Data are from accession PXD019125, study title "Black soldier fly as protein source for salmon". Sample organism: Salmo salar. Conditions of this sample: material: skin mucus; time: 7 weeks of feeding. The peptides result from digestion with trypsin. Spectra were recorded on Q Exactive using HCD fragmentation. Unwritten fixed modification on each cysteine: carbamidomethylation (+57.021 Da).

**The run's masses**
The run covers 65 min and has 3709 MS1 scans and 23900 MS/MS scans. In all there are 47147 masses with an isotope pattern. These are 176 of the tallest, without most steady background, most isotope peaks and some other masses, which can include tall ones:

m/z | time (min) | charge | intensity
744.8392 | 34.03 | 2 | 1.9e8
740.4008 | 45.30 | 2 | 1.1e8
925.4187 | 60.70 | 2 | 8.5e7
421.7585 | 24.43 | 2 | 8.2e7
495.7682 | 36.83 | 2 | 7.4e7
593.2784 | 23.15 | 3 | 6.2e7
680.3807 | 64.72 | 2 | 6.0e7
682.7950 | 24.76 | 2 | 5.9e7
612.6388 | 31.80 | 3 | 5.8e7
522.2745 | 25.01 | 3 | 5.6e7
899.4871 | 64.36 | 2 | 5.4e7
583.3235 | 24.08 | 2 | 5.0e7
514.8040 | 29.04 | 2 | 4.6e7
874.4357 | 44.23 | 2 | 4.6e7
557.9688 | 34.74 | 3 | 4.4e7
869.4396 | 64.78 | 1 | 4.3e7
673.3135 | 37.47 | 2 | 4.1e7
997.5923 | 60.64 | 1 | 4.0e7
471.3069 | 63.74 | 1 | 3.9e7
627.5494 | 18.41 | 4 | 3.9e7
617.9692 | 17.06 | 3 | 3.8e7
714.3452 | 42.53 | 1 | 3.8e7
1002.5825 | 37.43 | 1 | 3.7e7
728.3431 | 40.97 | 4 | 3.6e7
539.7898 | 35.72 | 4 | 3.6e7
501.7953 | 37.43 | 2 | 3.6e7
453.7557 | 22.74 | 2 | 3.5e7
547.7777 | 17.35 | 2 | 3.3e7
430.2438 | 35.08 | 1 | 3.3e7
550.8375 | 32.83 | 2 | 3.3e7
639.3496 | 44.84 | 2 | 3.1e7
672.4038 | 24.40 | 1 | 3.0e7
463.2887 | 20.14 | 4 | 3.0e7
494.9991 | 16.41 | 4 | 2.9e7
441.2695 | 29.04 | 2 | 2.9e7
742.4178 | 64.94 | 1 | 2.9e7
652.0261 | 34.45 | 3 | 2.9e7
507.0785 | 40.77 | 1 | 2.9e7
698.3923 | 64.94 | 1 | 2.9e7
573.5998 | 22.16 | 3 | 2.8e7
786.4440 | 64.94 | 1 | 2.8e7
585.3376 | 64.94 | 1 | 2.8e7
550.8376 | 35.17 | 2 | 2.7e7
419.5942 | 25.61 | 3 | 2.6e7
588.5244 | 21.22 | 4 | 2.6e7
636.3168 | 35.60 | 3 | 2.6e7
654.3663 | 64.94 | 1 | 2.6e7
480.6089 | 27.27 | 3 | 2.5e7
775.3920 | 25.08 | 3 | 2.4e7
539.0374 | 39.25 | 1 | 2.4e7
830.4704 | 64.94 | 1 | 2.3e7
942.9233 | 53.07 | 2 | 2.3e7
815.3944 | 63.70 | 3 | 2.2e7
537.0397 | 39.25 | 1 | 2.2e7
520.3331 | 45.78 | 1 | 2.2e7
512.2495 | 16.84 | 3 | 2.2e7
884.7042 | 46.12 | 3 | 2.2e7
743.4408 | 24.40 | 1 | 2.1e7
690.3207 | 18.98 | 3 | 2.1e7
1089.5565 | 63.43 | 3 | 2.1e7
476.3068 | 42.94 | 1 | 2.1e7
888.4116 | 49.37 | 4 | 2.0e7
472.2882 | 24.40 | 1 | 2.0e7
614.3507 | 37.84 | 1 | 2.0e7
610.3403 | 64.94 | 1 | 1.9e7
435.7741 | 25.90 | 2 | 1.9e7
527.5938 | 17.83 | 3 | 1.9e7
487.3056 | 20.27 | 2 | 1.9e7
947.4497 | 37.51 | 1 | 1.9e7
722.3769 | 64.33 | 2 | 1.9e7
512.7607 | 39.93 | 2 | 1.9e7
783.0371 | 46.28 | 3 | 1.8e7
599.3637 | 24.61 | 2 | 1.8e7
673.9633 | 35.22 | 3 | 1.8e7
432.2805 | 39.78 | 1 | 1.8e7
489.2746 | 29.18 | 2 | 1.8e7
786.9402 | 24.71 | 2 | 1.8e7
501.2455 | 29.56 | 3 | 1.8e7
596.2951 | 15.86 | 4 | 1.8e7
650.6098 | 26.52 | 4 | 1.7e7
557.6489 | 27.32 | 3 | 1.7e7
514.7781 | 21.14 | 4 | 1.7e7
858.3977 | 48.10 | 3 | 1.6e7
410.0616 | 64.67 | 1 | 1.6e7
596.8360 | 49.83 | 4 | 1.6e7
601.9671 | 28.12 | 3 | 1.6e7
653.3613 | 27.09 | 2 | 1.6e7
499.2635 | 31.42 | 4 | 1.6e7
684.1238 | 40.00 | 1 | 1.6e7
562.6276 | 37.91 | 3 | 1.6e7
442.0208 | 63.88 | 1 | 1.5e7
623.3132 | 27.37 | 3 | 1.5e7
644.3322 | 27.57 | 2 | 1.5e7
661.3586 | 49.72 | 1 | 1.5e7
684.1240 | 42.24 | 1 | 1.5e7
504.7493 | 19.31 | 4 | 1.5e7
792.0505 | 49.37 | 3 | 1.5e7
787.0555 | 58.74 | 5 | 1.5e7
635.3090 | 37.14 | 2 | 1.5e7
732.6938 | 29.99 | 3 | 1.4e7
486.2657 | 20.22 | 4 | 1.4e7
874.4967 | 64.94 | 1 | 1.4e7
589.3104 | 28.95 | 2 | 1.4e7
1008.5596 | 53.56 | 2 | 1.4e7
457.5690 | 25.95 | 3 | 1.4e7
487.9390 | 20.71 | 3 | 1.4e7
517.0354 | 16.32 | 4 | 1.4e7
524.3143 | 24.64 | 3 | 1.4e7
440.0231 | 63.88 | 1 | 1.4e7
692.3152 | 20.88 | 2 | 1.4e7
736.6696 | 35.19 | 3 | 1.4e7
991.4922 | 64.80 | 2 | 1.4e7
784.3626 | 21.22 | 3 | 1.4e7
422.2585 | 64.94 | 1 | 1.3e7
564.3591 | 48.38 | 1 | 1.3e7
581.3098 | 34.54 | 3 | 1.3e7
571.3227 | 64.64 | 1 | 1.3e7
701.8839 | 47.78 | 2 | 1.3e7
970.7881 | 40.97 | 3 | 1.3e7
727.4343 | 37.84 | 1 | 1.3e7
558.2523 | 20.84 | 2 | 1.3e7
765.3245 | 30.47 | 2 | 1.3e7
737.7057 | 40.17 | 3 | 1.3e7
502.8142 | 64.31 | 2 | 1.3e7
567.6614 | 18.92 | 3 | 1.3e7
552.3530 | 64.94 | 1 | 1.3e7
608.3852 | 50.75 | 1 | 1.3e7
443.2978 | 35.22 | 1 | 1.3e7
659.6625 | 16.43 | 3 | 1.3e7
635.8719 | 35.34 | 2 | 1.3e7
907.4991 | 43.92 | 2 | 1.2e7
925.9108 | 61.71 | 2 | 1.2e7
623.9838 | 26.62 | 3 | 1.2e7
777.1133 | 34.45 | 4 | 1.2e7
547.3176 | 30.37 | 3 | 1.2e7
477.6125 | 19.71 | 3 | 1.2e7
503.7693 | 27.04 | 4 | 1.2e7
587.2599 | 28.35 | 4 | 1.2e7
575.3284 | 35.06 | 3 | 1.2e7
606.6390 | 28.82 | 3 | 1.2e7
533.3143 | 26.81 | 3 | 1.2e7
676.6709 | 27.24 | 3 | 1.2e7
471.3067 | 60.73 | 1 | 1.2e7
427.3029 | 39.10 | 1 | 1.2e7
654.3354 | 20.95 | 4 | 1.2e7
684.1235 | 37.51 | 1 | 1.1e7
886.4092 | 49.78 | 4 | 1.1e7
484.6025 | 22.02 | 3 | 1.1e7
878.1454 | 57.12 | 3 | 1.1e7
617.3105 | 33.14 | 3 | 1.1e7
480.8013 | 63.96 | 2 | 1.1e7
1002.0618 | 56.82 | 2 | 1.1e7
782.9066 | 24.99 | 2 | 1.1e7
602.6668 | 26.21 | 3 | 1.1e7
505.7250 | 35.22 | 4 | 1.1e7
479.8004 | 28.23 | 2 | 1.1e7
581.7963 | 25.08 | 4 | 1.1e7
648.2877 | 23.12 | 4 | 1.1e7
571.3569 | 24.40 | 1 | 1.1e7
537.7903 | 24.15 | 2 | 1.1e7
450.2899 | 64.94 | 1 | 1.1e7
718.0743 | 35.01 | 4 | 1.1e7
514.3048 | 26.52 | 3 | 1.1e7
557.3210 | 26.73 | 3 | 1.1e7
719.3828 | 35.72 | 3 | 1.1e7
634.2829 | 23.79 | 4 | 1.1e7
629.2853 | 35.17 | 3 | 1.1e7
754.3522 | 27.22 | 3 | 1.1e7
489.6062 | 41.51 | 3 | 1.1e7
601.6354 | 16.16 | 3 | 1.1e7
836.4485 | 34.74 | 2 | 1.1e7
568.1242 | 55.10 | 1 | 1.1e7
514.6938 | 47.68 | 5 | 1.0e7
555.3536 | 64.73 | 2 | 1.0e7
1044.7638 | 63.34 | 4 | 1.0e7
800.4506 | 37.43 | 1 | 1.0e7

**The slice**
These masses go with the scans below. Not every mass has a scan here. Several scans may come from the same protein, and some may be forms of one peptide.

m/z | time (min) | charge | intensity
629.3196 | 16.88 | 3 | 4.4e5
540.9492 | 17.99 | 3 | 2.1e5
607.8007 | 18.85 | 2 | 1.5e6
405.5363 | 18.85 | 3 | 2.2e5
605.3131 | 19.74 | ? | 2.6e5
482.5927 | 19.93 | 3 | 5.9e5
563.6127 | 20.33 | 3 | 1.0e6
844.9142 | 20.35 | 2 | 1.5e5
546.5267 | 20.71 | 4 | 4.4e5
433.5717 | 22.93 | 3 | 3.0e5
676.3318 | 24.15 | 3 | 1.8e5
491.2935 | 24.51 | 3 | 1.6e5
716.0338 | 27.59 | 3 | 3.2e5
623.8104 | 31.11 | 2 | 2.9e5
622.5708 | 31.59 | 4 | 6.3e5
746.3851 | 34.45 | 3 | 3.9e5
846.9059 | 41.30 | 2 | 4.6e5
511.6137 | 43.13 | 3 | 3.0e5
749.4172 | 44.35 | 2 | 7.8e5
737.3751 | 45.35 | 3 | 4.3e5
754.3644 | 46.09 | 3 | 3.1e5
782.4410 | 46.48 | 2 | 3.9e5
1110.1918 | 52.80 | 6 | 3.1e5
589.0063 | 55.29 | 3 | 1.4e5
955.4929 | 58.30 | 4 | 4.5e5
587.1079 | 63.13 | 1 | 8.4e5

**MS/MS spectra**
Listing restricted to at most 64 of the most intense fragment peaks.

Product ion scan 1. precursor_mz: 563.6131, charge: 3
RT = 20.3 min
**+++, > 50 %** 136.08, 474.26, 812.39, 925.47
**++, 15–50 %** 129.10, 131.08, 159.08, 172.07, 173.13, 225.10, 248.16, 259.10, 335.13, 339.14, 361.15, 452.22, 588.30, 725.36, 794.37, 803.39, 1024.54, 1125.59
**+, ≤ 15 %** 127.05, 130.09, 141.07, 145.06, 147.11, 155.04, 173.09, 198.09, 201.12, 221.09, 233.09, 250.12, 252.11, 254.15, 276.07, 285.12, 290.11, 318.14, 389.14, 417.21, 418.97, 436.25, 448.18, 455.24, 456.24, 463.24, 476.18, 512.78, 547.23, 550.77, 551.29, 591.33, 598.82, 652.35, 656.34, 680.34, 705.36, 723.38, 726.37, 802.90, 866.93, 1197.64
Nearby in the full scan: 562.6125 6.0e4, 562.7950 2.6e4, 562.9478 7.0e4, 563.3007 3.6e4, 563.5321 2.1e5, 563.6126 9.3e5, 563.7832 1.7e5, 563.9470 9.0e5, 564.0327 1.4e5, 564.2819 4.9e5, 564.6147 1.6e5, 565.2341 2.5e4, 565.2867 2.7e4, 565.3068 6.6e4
Fragment annotation: internal SG-H2O at 127.05 | y1-H2O at 129.10 | y1-NH3 at 130.09 | a2 at 131.08 | imm Y at 136.08 | b2-H2O at 141.07 | internal SG at 145.06 | y1 at 147.11 | b2 at 159.08 | internal GN at 172.07 | internal AT at 173.09 | internal TV-CO at 173.13 | b3-H2O at 198.09 | internal TV at 201.12 | internal SH at 225.10 | y2 at 248.16 | internal HN at 252.11 | internal SGN at 259.10 | internal GNY at 335.13 | internal SHN at 339.14 | internal ISHN at 452.22 | y4-H2O at 456.24 | y8++ at 463.24 | y4 at 474.26 | b5-NH3 at 476.18 | y9++ at 512.78 | y5 at 588.30 | y11++ at 598.82 | y12++ at 680.34 | y6 at 725.36 | y7-H2O at 794.37 | y7 at 812.39 | y8 at 925.47 | y9 at 1024.54 | y10 at 1125.59
Possible peptides:
1. ASGNYATVISHNPETK, probability 99%
From: Large ribosomal subunit protein uL2 (RL8, C0H748)

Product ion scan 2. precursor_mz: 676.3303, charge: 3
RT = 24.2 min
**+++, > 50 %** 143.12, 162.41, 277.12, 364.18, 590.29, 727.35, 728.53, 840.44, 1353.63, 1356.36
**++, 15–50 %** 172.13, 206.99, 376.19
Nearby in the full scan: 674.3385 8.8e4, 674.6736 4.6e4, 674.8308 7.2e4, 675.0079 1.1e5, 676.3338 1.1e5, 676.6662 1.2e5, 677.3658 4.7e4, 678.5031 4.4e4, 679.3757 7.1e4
Fragment annotation: a2 at 143.12 | internal FE at 277.12 | y6++ at 364.18 | y5 at 590.29 | y6 at 727.35 | y7 at 840.44 | y12 at 1353.63
Possible peptides:
1. AVFEVKPGDEDIHTANER, probability 60%
From: Argininosuccinate lyase (asl, A0A1S3RHA0), if the peptide is right

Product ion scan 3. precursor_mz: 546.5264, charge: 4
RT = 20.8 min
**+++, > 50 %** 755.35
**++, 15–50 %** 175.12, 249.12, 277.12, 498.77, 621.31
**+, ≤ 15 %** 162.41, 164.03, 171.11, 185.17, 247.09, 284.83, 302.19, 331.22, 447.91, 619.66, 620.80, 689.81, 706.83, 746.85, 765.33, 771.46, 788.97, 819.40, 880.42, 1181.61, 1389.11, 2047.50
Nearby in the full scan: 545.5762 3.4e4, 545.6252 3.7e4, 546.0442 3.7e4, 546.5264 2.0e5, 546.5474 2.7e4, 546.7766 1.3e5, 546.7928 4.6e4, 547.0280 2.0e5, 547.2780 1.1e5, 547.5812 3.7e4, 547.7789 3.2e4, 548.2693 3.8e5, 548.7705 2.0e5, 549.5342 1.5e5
Fragment annotation: b2 at 171.11 | y1 at 175.12 | internal FE-CO at 249.12 | internal FE at 277.12 | y2 at 331.22 | y8++ at 498.77 | y10++ at 620.80 | y12++ at 706.83 | y13-NH3++ at 746.85 | y13++ at 755.35 | y14++ at 819.40
Possible peptides:
1. AVFEVKPGDEDIHTANERR, probability 90%
From: Argininosuccinate lyase (asl, A0A1S3RHA0)

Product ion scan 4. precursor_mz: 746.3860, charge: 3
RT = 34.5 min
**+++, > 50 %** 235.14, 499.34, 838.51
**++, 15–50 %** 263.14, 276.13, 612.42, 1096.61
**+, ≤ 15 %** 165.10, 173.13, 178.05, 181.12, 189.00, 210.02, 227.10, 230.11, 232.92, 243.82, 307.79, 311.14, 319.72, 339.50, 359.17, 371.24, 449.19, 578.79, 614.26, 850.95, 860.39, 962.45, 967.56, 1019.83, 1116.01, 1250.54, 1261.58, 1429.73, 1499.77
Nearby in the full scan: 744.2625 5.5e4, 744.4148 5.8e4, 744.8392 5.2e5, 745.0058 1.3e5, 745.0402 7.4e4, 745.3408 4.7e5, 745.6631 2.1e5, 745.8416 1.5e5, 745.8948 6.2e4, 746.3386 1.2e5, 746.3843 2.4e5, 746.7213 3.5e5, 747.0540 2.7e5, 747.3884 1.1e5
Fragment annotation: internal EP at 227.10 | internal QT at 230.11 | a2 at 235.14 | b2 at 263.14 | internal FQ at 276.13 | internal YF at 311.14 | y6++ at 371.24 | y4 at 499.34 | y5 at 612.42 | y7 at 838.51 | y8 at 967.56 | y9 at 1096.61 | y14 at 1499.77
Possible peptides:
1. VYFQTVASGSTEEPEIPVRK, probability 90%
From: Protein phosphatase 1 regulatory subunit 14B (LOC106560462, A0A1S3KJW0)

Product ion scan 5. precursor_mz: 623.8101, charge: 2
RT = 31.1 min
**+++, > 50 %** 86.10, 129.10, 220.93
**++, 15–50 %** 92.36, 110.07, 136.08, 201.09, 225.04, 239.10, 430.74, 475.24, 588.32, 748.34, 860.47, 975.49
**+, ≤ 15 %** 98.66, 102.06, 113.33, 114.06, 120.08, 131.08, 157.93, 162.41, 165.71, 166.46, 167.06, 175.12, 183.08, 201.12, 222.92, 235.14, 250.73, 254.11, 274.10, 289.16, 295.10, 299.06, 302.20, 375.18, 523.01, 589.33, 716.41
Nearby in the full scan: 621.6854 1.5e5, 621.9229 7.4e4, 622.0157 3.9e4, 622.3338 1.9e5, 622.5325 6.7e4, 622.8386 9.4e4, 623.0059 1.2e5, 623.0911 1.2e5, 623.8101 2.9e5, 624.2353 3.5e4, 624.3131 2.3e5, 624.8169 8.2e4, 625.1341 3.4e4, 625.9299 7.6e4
Fragment annotation: imm L/I at 86.10 | b1 at 114.06 | y1 at 175.12 | b2-H2O at 183.08 | b2 at 201.09 | b3-H2O at 254.11 | internal SAD at 274.10 | y3 at 289.16 | y8++ at 430.74 | y4 at 475.24 | y5 at 588.32 | y6 at 716.41 | y8 at 860.47 | y9 at 975.49
Possible peptides:
1. [Acetyl]-ASADGSKLWGGR, probability 98%
From: Argininosuccinate lyase (asl, A0A1S3RHA0)

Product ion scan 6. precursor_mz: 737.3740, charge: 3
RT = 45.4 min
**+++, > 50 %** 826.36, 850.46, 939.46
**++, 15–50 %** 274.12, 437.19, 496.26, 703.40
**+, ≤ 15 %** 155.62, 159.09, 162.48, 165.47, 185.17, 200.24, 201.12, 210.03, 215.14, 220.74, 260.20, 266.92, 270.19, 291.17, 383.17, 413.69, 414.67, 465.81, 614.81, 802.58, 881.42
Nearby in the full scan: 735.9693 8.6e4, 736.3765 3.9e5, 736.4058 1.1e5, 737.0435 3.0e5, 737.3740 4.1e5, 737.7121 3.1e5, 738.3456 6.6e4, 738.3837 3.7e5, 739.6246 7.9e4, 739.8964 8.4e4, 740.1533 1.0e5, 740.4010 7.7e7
Fragment annotation: internal TV at 201.12 | internal IT at 215.14 | y2 at 260.20 | b4 at 383.17 | b9++ at 413.69 | b5 at 496.26 | y6 at 703.40 | b9 at 826.36 | y7 at 850.46 | b10 at 939.46
Possible peptides:
1. TGSHITGGDIYGTVFENSLIK with an M+1 precursor, probability 90%
From: H(+)-transporting two-sector ATPase (LOC106563593, A0A1S3L1F9)

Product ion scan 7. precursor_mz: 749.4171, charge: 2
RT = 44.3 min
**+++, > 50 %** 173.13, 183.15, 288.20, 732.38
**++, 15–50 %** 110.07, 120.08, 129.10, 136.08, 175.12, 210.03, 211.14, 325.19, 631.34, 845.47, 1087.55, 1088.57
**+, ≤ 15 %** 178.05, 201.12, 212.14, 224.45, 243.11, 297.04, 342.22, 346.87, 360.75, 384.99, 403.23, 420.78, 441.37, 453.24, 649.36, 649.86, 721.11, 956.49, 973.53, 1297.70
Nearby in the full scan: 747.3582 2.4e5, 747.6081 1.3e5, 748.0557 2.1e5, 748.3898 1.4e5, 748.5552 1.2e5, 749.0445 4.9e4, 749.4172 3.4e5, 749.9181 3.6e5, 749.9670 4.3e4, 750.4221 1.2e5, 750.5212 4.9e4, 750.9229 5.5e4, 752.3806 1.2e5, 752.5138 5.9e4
Fragment annotation: a2 at 173.13 | y1 at 175.12 | internal IP-CO at 183.15 | b2 at 201.12 | internal IP at 211.14 | internal NQ at 243.11 | y2 at 288.20 | internal PLN at 325.19 | y3 at 403.23 | internal PLNQ at 453.24 | y5 at 631.34 | y11++ at 649.36 | y11++ M+1 at 649.86 | y6 at 732.38 | y7 at 845.47 | y8-NH3 at 956.49 | y8 at 973.53 | y11 at 1297.70
Possible peptides:
1. SIPLNQLTVEDLR, probability 99%
From: Argininosuccinate lyase (asl, A0A1S3RHA0)

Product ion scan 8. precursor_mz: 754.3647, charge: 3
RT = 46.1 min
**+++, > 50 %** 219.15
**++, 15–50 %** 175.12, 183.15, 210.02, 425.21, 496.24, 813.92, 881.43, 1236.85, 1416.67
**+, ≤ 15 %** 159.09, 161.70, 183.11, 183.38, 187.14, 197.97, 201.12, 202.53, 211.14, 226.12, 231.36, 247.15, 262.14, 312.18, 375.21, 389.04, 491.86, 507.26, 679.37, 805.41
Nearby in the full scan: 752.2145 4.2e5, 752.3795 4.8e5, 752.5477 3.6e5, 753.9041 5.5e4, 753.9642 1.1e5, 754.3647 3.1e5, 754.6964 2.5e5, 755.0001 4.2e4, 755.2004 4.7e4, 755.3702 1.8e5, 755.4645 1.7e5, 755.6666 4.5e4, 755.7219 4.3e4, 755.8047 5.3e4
Fragment annotation: internal SI-H2O at 183.11 | internal PI-CO at 183.15 | internal SI at 201.12 | internal PI at 211.14 | a2 at 219.15 | b2 at 247.15 | y2 at 262.14 | y3 at 425.21 | y4 at 496.24 | y14-NH3++ at 805.41 | y14++ at 813.92 | y8 at 881.43 | y12 at 1416.67
Possible peptides:
1. FVGDTDPIMEKFNASIAYDK, probability 90%
From: Argininosuccinate lyase (asl, A0A1S3RHA0)

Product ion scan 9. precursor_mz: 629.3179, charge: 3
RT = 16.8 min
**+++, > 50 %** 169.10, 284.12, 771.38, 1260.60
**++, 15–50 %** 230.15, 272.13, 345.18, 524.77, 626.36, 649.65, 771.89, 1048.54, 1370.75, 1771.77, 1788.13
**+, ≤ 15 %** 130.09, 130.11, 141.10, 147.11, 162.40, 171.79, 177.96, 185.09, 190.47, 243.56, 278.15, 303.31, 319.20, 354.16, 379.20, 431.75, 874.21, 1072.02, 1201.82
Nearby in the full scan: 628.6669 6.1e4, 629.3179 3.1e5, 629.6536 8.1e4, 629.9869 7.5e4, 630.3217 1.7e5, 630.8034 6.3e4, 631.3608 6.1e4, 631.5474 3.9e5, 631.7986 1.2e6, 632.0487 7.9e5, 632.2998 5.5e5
Fragment annotation: y1-NH3 at 130.09 | internal PA-CO at 141.10 | y1 at 147.11 | internal PA at 169.10 | b2 at 230.15 | internal AEA at 272.13 | y2 at 278.15 | internal DPA at 284.12 | b3 at 345.18 | y3 at 379.20 | y9++ at 524.77 | b6 at 626.36 | y14++ at 771.38 | y11 at 1260.60
Possible peptides:
1. TKDPAIPDNRQAEATMK, probability 90%
From: Complement C3 (LOC106595495, A0A1S3QRL5)

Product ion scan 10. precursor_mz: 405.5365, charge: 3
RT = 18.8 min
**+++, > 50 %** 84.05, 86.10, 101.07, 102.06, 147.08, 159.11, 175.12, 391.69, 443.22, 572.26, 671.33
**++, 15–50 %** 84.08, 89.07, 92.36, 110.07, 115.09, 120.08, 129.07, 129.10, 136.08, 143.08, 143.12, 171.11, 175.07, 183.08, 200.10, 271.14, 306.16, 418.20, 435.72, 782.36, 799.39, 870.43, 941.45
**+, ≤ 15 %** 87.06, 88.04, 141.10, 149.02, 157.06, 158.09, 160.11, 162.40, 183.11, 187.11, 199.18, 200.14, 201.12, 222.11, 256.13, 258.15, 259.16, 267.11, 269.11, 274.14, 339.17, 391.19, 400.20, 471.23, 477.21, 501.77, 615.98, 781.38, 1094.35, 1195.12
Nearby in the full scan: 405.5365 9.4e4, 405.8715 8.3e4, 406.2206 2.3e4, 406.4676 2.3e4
Fragment annotation: imm E-H2O at 84.05 | imm Q at 101.07 | imm E at 102.06 | imm H at 110.07 | internal AA-CO at 115.09 | internal AA at 143.08 | internal VA-CO at 143.12 | a2 at 147.08 | b2-H2O at 157.06 | y1-NH3 at 158.09 | internal SV-CO at 159.11 | internal VA at 171.11 | b2 at 175.07 | y1 at 175.12 | internal SV at 187.11 | internal AQ at 200.10 | y3++ at 222.11 | b3-H2O at 256.13 | internal SVA at 258.15 | internal HM at 269.11 | internal AAQ at 271.14 | b3 at 274.14 | y2 at 306.16 | y6-H2O++ at 391.19 | y6-NH3++ at 391.69 | y6++ at 400.20 | y7++ at 435.72 | y3 at 443.22 | y8++ at 471.23 | y4 at 572.26 | y5 at 671.33 | y6-H2O at 781.38 | y6-NH3 at 782.36 | y6 at 799.39 | y7 at 870.43 | y8 at 941.45
Possible peptides:
1. SSVAAQVEHMR, probability 99%
From: Argininosuccinate lyase (asl, A0A1S3RHA0)

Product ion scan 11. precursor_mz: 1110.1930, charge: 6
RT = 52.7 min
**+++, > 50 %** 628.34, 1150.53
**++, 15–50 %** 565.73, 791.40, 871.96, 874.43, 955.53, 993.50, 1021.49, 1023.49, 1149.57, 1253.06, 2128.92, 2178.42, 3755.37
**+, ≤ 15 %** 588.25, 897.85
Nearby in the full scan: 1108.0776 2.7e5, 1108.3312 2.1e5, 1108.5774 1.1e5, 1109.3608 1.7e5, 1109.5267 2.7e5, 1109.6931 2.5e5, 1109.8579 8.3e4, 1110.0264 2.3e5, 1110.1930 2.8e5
Fragment annotation: no ion series assigned
Possible peptides: not identified

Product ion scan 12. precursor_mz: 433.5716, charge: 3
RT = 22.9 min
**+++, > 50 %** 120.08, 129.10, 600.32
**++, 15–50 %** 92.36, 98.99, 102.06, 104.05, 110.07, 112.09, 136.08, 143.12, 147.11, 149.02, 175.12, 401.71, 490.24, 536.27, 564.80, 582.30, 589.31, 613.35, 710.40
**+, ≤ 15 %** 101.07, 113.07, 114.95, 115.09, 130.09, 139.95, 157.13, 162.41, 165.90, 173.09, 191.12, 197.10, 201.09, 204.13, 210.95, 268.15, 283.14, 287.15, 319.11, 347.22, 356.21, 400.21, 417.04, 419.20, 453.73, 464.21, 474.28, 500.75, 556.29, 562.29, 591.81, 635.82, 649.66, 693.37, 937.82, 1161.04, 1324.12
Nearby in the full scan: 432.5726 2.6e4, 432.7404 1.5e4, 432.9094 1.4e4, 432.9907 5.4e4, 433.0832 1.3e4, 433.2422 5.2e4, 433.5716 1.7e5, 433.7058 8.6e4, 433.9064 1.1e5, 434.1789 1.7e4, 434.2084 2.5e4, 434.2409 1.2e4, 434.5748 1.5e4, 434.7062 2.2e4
Fragment annotation: imm R-NH3 at 112.09 | imm F at 120.08 | y1-H2O at 129.10 | y1-NH3 at 130.09 | imm Y at 136.08 | a2 at 143.12 | y1 at 147.11 | internal FRD at 419.20 | b4 at 474.28 | internal AFRD at 490.24 | y8-NH3++ at 556.29 | y8++ at 564.80 | b5 at 589.31 | y9-NH3++ at 591.81 | y9++ at 600.32 | y4 at 613.35 | y5-NH3 at 693.37 | y5 at 710.40
Possible peptides:
1. VAFRDPYRFK, probability 99%
From: Large ribosomal subunit protein uL2 (RL8, C0H748)

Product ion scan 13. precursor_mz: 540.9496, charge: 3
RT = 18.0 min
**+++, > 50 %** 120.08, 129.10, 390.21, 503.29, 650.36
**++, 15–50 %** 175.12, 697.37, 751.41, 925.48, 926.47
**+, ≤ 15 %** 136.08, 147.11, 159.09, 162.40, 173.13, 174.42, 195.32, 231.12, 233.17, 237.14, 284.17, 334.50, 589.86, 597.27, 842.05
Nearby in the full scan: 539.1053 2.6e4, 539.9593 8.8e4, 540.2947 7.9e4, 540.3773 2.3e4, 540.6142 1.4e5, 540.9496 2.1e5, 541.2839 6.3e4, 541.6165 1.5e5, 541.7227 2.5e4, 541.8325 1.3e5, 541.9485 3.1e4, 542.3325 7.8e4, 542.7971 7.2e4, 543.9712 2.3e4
Fragment annotation: imm F at 120.08 | y1 at 175.12 | internal HV at 237.14 | y3 at 390.21 | y4 at 503.29 | y5 at 650.36 | y6 at 751.41 | y8 at 925.48
Possible peptides:
1. QKHVAMSSTFINTR with an M+1 precursor, probability 90%
From: Calpain-2 catalytic subunit isoform X1 (LOC106578801, A0ABM3DHF7)

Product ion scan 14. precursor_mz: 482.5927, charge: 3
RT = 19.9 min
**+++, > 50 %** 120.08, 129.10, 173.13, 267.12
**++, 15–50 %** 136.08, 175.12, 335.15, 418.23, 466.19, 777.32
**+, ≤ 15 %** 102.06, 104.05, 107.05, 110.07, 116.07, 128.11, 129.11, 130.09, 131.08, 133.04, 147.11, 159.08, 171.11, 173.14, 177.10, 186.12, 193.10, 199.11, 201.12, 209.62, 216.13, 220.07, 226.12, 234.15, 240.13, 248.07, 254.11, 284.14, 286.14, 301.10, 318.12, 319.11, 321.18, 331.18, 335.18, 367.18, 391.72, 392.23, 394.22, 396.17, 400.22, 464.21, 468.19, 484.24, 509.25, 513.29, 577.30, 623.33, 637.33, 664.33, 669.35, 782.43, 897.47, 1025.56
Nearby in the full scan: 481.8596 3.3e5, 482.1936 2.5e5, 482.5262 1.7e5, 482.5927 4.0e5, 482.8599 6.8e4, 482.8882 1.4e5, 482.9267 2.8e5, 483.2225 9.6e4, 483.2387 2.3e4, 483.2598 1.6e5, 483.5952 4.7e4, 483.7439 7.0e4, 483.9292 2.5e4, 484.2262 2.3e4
Fragment annotation: y1-H2O at 129.10 | y1-NH3 at 130.09 | imm Y at 136.08 | y1 at 147.11 | a2 at 173.13 | b2 at 201.12 | y2-H2O at 216.13 | y2 at 234.15 | b3-H2O at 240.13 | y3 at 321.18 | y6++ at 335.18 | y7++ at 391.72 | internal GYKD at 464.21 | y4 at 484.24 | y9++ at 513.29 | y11++ at 623.33 | b6 at 664.33 | y6 at 669.35 | y7 at 782.43 | y8 at 897.47 | y9 at 1025.56
Possible peptides:
1. SLGYKDLGKYSSK, probability 99%
From: Calpain-2 catalytic subunit isoform X1 (LOC106578801, A0ABM3DHF7)

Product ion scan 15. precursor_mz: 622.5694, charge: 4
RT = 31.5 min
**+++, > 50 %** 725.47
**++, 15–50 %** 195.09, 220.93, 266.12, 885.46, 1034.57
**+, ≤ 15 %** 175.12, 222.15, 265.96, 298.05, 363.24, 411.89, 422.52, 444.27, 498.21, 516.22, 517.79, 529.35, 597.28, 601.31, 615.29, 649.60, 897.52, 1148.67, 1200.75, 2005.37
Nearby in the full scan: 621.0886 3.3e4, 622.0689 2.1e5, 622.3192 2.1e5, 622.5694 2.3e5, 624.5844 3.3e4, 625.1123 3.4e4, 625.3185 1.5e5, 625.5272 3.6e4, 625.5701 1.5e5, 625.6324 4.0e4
Fragment annotation: y1 at 175.12 | b2 at 195.09 | b3 at 266.12 | y6++ at 363.24 | b5-H2O at 498.21 | b5 at 516.22 | y9++ at 517.79 | y4 at 529.35 | b6-H2O at 597.28 | b6 at 615.29 | y6 at 725.47 | y16++ at 885.46 | y8 at 897.52 | y9 at 1034.57
Possible peptides:
1. GHAYSVTGAEEVHLHGDPVQLIR with an M+2 precursor, probability 90%
From: Calpain-2 catalytic subunit isoform X1 (LOC106578801, A0ABM3DHF7)

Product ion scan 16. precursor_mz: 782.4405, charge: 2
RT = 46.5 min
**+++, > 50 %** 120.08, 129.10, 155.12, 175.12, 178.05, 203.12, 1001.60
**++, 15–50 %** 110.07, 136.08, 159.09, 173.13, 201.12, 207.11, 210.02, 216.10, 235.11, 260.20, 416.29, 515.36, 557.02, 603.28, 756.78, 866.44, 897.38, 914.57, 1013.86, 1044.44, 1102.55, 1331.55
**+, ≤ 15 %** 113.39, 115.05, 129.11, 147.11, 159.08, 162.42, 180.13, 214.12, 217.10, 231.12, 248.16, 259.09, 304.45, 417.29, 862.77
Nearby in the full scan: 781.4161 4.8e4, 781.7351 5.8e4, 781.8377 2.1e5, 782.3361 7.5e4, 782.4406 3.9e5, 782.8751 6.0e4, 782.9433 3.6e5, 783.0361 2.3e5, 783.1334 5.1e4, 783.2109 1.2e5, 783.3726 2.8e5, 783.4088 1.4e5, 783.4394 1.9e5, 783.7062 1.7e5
Fragment annotation: imm F at 120.08 | y1-H2O at 129.10 | y1 at 147.11 | a2 at 207.11 | b2-H2O at 217.10 | b2 at 235.11 | y2 at 260.20 | y4 at 416.29 | y5 at 515.36 | y9 at 914.57 | y10 at 1001.60
Possible peptides:
1. FSISQSTAQVVGVLK, probability 99%
From: a variant or close relative of F-actin-capping protein subunit alpha (CAZA1, C0H8S8)

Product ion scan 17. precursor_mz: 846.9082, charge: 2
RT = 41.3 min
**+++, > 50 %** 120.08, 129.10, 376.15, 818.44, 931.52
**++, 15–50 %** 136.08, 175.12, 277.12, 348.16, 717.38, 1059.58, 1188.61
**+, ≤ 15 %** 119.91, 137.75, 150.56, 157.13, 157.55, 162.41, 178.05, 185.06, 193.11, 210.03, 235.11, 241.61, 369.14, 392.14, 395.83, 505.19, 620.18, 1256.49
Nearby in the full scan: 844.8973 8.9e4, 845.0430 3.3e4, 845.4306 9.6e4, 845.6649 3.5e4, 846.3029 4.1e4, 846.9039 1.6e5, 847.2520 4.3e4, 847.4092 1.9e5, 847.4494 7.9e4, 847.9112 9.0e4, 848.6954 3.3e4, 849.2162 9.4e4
Fragment annotation: imm F at 120.08 | y1 at 175.12 | internal FE at 277.12 | a3 at 348.16 | b3 at 376.15 | internal DFE at 392.14 | b4 at 505.19 | y6 at 717.38 | y7 at 818.44 | y8 at 931.52 | y9 at 1059.58 | y10 at 1188.61
Possible peptides:
1. [Acetyl]-ADFEEQLTGEEKVR, probability 99%
From: F-actin-capping protein subunit alpha (CAZA1, C0H8S8)

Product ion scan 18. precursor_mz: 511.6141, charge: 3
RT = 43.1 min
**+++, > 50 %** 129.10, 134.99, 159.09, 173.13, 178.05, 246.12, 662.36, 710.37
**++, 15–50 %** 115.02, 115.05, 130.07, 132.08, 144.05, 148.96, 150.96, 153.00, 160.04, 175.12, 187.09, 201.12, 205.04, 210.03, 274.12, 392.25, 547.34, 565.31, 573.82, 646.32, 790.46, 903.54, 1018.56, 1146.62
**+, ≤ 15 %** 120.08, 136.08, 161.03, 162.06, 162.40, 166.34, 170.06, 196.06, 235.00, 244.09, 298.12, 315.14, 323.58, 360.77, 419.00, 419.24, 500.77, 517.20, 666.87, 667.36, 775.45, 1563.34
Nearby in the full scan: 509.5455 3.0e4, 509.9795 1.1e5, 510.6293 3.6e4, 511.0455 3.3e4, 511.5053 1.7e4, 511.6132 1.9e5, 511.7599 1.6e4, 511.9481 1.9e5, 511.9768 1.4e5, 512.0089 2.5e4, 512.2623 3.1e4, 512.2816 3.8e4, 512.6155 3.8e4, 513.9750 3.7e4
Fragment annotation: y1-H2O at 129.10 | imm W at 159.09 | a2 at 173.13 | b2 at 201.12 | internal SWQD at 517.20 | y4 at 547.34 | y9-NH3++ at 565.31 | y9++ at 573.82 | y5 at 662.36 | y10++ at 666.87 | y11++ at 710.37 | y6 at 790.46 | y7 at 903.54 | y8 at 1018.56 | y9 at 1146.62
Possible peptides:
1. ISWQDLKDLMRK, probability 99%
From: Serine/arginine-rich splicing factor 5 (SFRS5, B5X2K4)

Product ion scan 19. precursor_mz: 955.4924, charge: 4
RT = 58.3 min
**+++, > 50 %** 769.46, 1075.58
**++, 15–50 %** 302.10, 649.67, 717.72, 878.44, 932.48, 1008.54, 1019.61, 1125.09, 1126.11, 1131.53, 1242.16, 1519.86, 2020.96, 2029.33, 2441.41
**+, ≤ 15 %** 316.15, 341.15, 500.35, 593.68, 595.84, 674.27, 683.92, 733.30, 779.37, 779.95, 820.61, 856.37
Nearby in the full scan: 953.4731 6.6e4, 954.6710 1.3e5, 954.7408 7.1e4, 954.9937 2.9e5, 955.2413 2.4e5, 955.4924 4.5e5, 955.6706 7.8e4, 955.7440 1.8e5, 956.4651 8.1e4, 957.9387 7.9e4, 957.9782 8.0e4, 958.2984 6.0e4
Fragment annotation: internal GED at 302.10 | internal DLS at 316.15 | internal PNE at 341.15 | y4 at 500.35 | b6 at 674.27 | y7 at 769.46 | y9 at 1019.61 | y19++ at 1075.58 | y20++ at 1125.09 | b11-H2O at 1131.53 | y22++ at 1242.16
Possible peptides:
1. QMGEDLSAIGFAIYAVPNEYKGQSNIHLGPDVLLR with an M+3 precursor, probability 60%
From: Calpain-2 catalytic subunit isoform X1 (LOC106578801, A0ABM3DHF7), if the peptide is right

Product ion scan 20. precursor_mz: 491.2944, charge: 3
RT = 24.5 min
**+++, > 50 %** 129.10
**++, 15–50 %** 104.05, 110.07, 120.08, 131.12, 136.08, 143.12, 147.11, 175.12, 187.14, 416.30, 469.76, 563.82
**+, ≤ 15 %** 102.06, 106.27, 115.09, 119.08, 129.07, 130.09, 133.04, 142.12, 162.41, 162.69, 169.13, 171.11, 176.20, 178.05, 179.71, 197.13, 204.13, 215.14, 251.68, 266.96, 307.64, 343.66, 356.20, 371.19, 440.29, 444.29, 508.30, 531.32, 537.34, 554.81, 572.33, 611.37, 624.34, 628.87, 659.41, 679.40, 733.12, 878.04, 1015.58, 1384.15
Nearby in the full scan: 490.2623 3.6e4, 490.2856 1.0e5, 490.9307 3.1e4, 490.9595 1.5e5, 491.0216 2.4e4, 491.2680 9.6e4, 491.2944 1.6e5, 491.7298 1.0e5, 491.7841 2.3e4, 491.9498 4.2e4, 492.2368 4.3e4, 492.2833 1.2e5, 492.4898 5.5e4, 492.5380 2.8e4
Fragment annotation: imm E at 102.06 | y1 at 175.12 | a2 at 187.14 | b2-H2O at 197.13 | b2 at 215.14 | internal LQE at 371.19 | y3 at 416.30 | y8++ at 508.30 | y4 at 531.32 | y9-NH3++ at 563.82 | y9++ at 572.33 | y10++ at 628.87 | y5 at 659.41 | y11++ at 679.40 | y8 at 1015.58
Possible peptides:
1. LTLQENIKDKLR with an M+1 precursor, probability 99%
From: Integrin alpha-6 (LOC106569499, A0ABM3CUM0)

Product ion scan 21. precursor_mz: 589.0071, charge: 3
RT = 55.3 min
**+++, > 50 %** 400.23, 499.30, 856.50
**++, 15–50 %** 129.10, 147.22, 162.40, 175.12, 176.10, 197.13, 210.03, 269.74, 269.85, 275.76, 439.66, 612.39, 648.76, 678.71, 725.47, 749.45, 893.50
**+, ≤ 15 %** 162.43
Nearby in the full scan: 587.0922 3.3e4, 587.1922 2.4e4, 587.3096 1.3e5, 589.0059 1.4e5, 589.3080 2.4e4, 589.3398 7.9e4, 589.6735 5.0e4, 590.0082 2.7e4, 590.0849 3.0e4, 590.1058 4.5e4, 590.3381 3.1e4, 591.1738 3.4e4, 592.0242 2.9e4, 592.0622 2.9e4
Fragment annotation: y1 at 175.12 | internal PV at 197.13 | y4 at 400.23 | y5 at 499.30 | y6 at 612.39 | y7 at 725.47 | y8 at 856.50
Possible peptides:
1. QLDPVDKIMLLVGAPR, probability 90%
From: Integrin alpha-6 (LOC106569499, A0ABM3CUM0)

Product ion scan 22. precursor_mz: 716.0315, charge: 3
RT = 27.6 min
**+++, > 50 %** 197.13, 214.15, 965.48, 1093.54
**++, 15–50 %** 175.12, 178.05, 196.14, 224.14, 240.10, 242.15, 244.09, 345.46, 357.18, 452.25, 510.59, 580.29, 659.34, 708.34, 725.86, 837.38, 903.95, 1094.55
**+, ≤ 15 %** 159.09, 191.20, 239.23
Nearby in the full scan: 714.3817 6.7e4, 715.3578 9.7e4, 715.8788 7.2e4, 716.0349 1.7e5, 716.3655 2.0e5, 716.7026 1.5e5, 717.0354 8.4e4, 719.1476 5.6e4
Fragment annotation: y1 at 175.12 | a2 at 214.15 | b2-H2O at 224.14 | b2 at 242.15 | internal DQ at 244.09 | internal VEQ at 357.18 | b4-H2O at 452.25 | y4 at 580.29 | y10-NH3++ at 659.34 | y5 at 708.34 | y6 at 837.38 | y7 at 965.48 | y8 at 1093.54
Possible peptides:
1. QLVEQVDQIQKEQNYQR, probability 90%
From: Transmembrane emp24 domain-containing protein 9 (LOC106604203, A0A1S3RP65)

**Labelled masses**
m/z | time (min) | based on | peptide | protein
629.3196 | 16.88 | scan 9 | TKDPAIPDNRQAEATMK | Complement C3 (A0A1S3QRL5)
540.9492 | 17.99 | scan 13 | QKHVAMSSTFINTR with an M+1 precursor | Calpain-2 catalytic subunit isoform X1 (A0ABM3DHF7)
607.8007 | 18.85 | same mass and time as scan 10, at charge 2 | SSVAAQVEHMR | asl
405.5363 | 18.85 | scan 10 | SSVAAQVEHMR | asl
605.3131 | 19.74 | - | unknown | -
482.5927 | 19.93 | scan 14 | SLGYKDLGKYSSK | Calpain-2 catalytic subunit isoform X1 (A0ABM3DHF7)
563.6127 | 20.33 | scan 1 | ASGNYATVISHNPETK | RL8
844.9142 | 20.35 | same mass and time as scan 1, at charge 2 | ASGNYATVISHNPETK | RL8
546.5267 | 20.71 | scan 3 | AVFEVKPGDEDIHTANERR | asl
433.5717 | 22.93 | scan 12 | VAFRDPYRFK | RL8
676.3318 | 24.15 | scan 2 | AVFEVKPGDEDIHTANER (uncertain) | asl, if the peptide is right
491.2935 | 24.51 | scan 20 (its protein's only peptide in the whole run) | LTLQENIKDKLR with an M+1 precursor | Integrin alpha-6 (A0ABM3CUM0) (rests on one peptide)
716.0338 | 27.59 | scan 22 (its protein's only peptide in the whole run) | QLVEQVDQIQKEQNYQR | Transmembrane emp24 domain-containing protein 9 (A0A1S3RP65) (rests on one peptide)
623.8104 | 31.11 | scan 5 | [Acetyl]-ASADGSKLWGGR | asl
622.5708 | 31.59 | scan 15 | GHAYSVTGAEEVHLHGDPVQLIR with an M+2 precursor | Calpain-2 catalytic subunit isoform X1 (A0ABM3DHF7)
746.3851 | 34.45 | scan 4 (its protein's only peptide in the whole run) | VYFQTVASGSTEEPEIPVRK | Protein phosphatase 1 regulatory subunit 14B (A0A1S3KJW0) (rests on one peptide)
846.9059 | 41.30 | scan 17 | [Acetyl]-ADFEEQLTGEEKVR | CAZA1
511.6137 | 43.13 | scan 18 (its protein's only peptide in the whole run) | ISWQDLKDLMRK | SFRS5 (rests on one peptide)
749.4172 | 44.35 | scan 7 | SIPLNQLTVEDLR | asl
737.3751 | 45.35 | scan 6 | TGSHITGGDIYGTVFENSLIK with an M+1 precursor | H(+)-transporting two-sector ATPase (A0A1S3L1F9)
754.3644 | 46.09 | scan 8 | FVGDTDPIMEKFNASIAYDK | asl
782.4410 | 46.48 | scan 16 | FSISQSTAQVVGVLK | a variant or close relative of CAZA1
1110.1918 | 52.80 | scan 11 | unknown | -
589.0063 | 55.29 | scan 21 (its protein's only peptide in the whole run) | QLDPVDKIMLLVGAPR | Integrin alpha-6 (A0ABM3CUM0) (rests on one peptide)
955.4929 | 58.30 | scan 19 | QMGEDLSAIGFAIYAVPNEYKGQSNIHLGPDVLLR with an M+3 precursor (uncertain) | Calpain-2 catalytic subunit isoform X1 (A0ABM3DHF7), if the peptide is right
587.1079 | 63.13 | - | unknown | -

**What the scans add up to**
- Scans 1 and 12: 2 peptides of Large ribosomal subunit protein uL2 (RL8, C0H748). These scans cover residues 61-70 and 129-144 of its 257 residues.
- Scans 3, 5, 7, 8 and 10: 5 peptides of Argininosuccinate lyase (asl, A0A1S3RHA0). These scans cover residues 2-33, 78-96, 403-415 and 447-457 of its 465 residues. Scan 2 may belong here too.
- Scans 13, 14 and 15: 3 peptides of Calpain-2 catalytic subunit isoform X1 (LOC106578801, A0ABM3DHF7). These scans cover residues 57-69, 261-283 and 456-469 of its 700 residues. Scan 19 may belong here too.
- Scans 16 and 17: 2 peptides of F-actin-capping protein subunit alpha (CAZA1, C0H8S8) or of its close relatives.
- Scans 20 and 21: 2 peptides of Integrin alpha-6 (LOC106569499, A0ABM3CUM0). These scans cover residues 53-68 and 574-585 of its 1058 residues.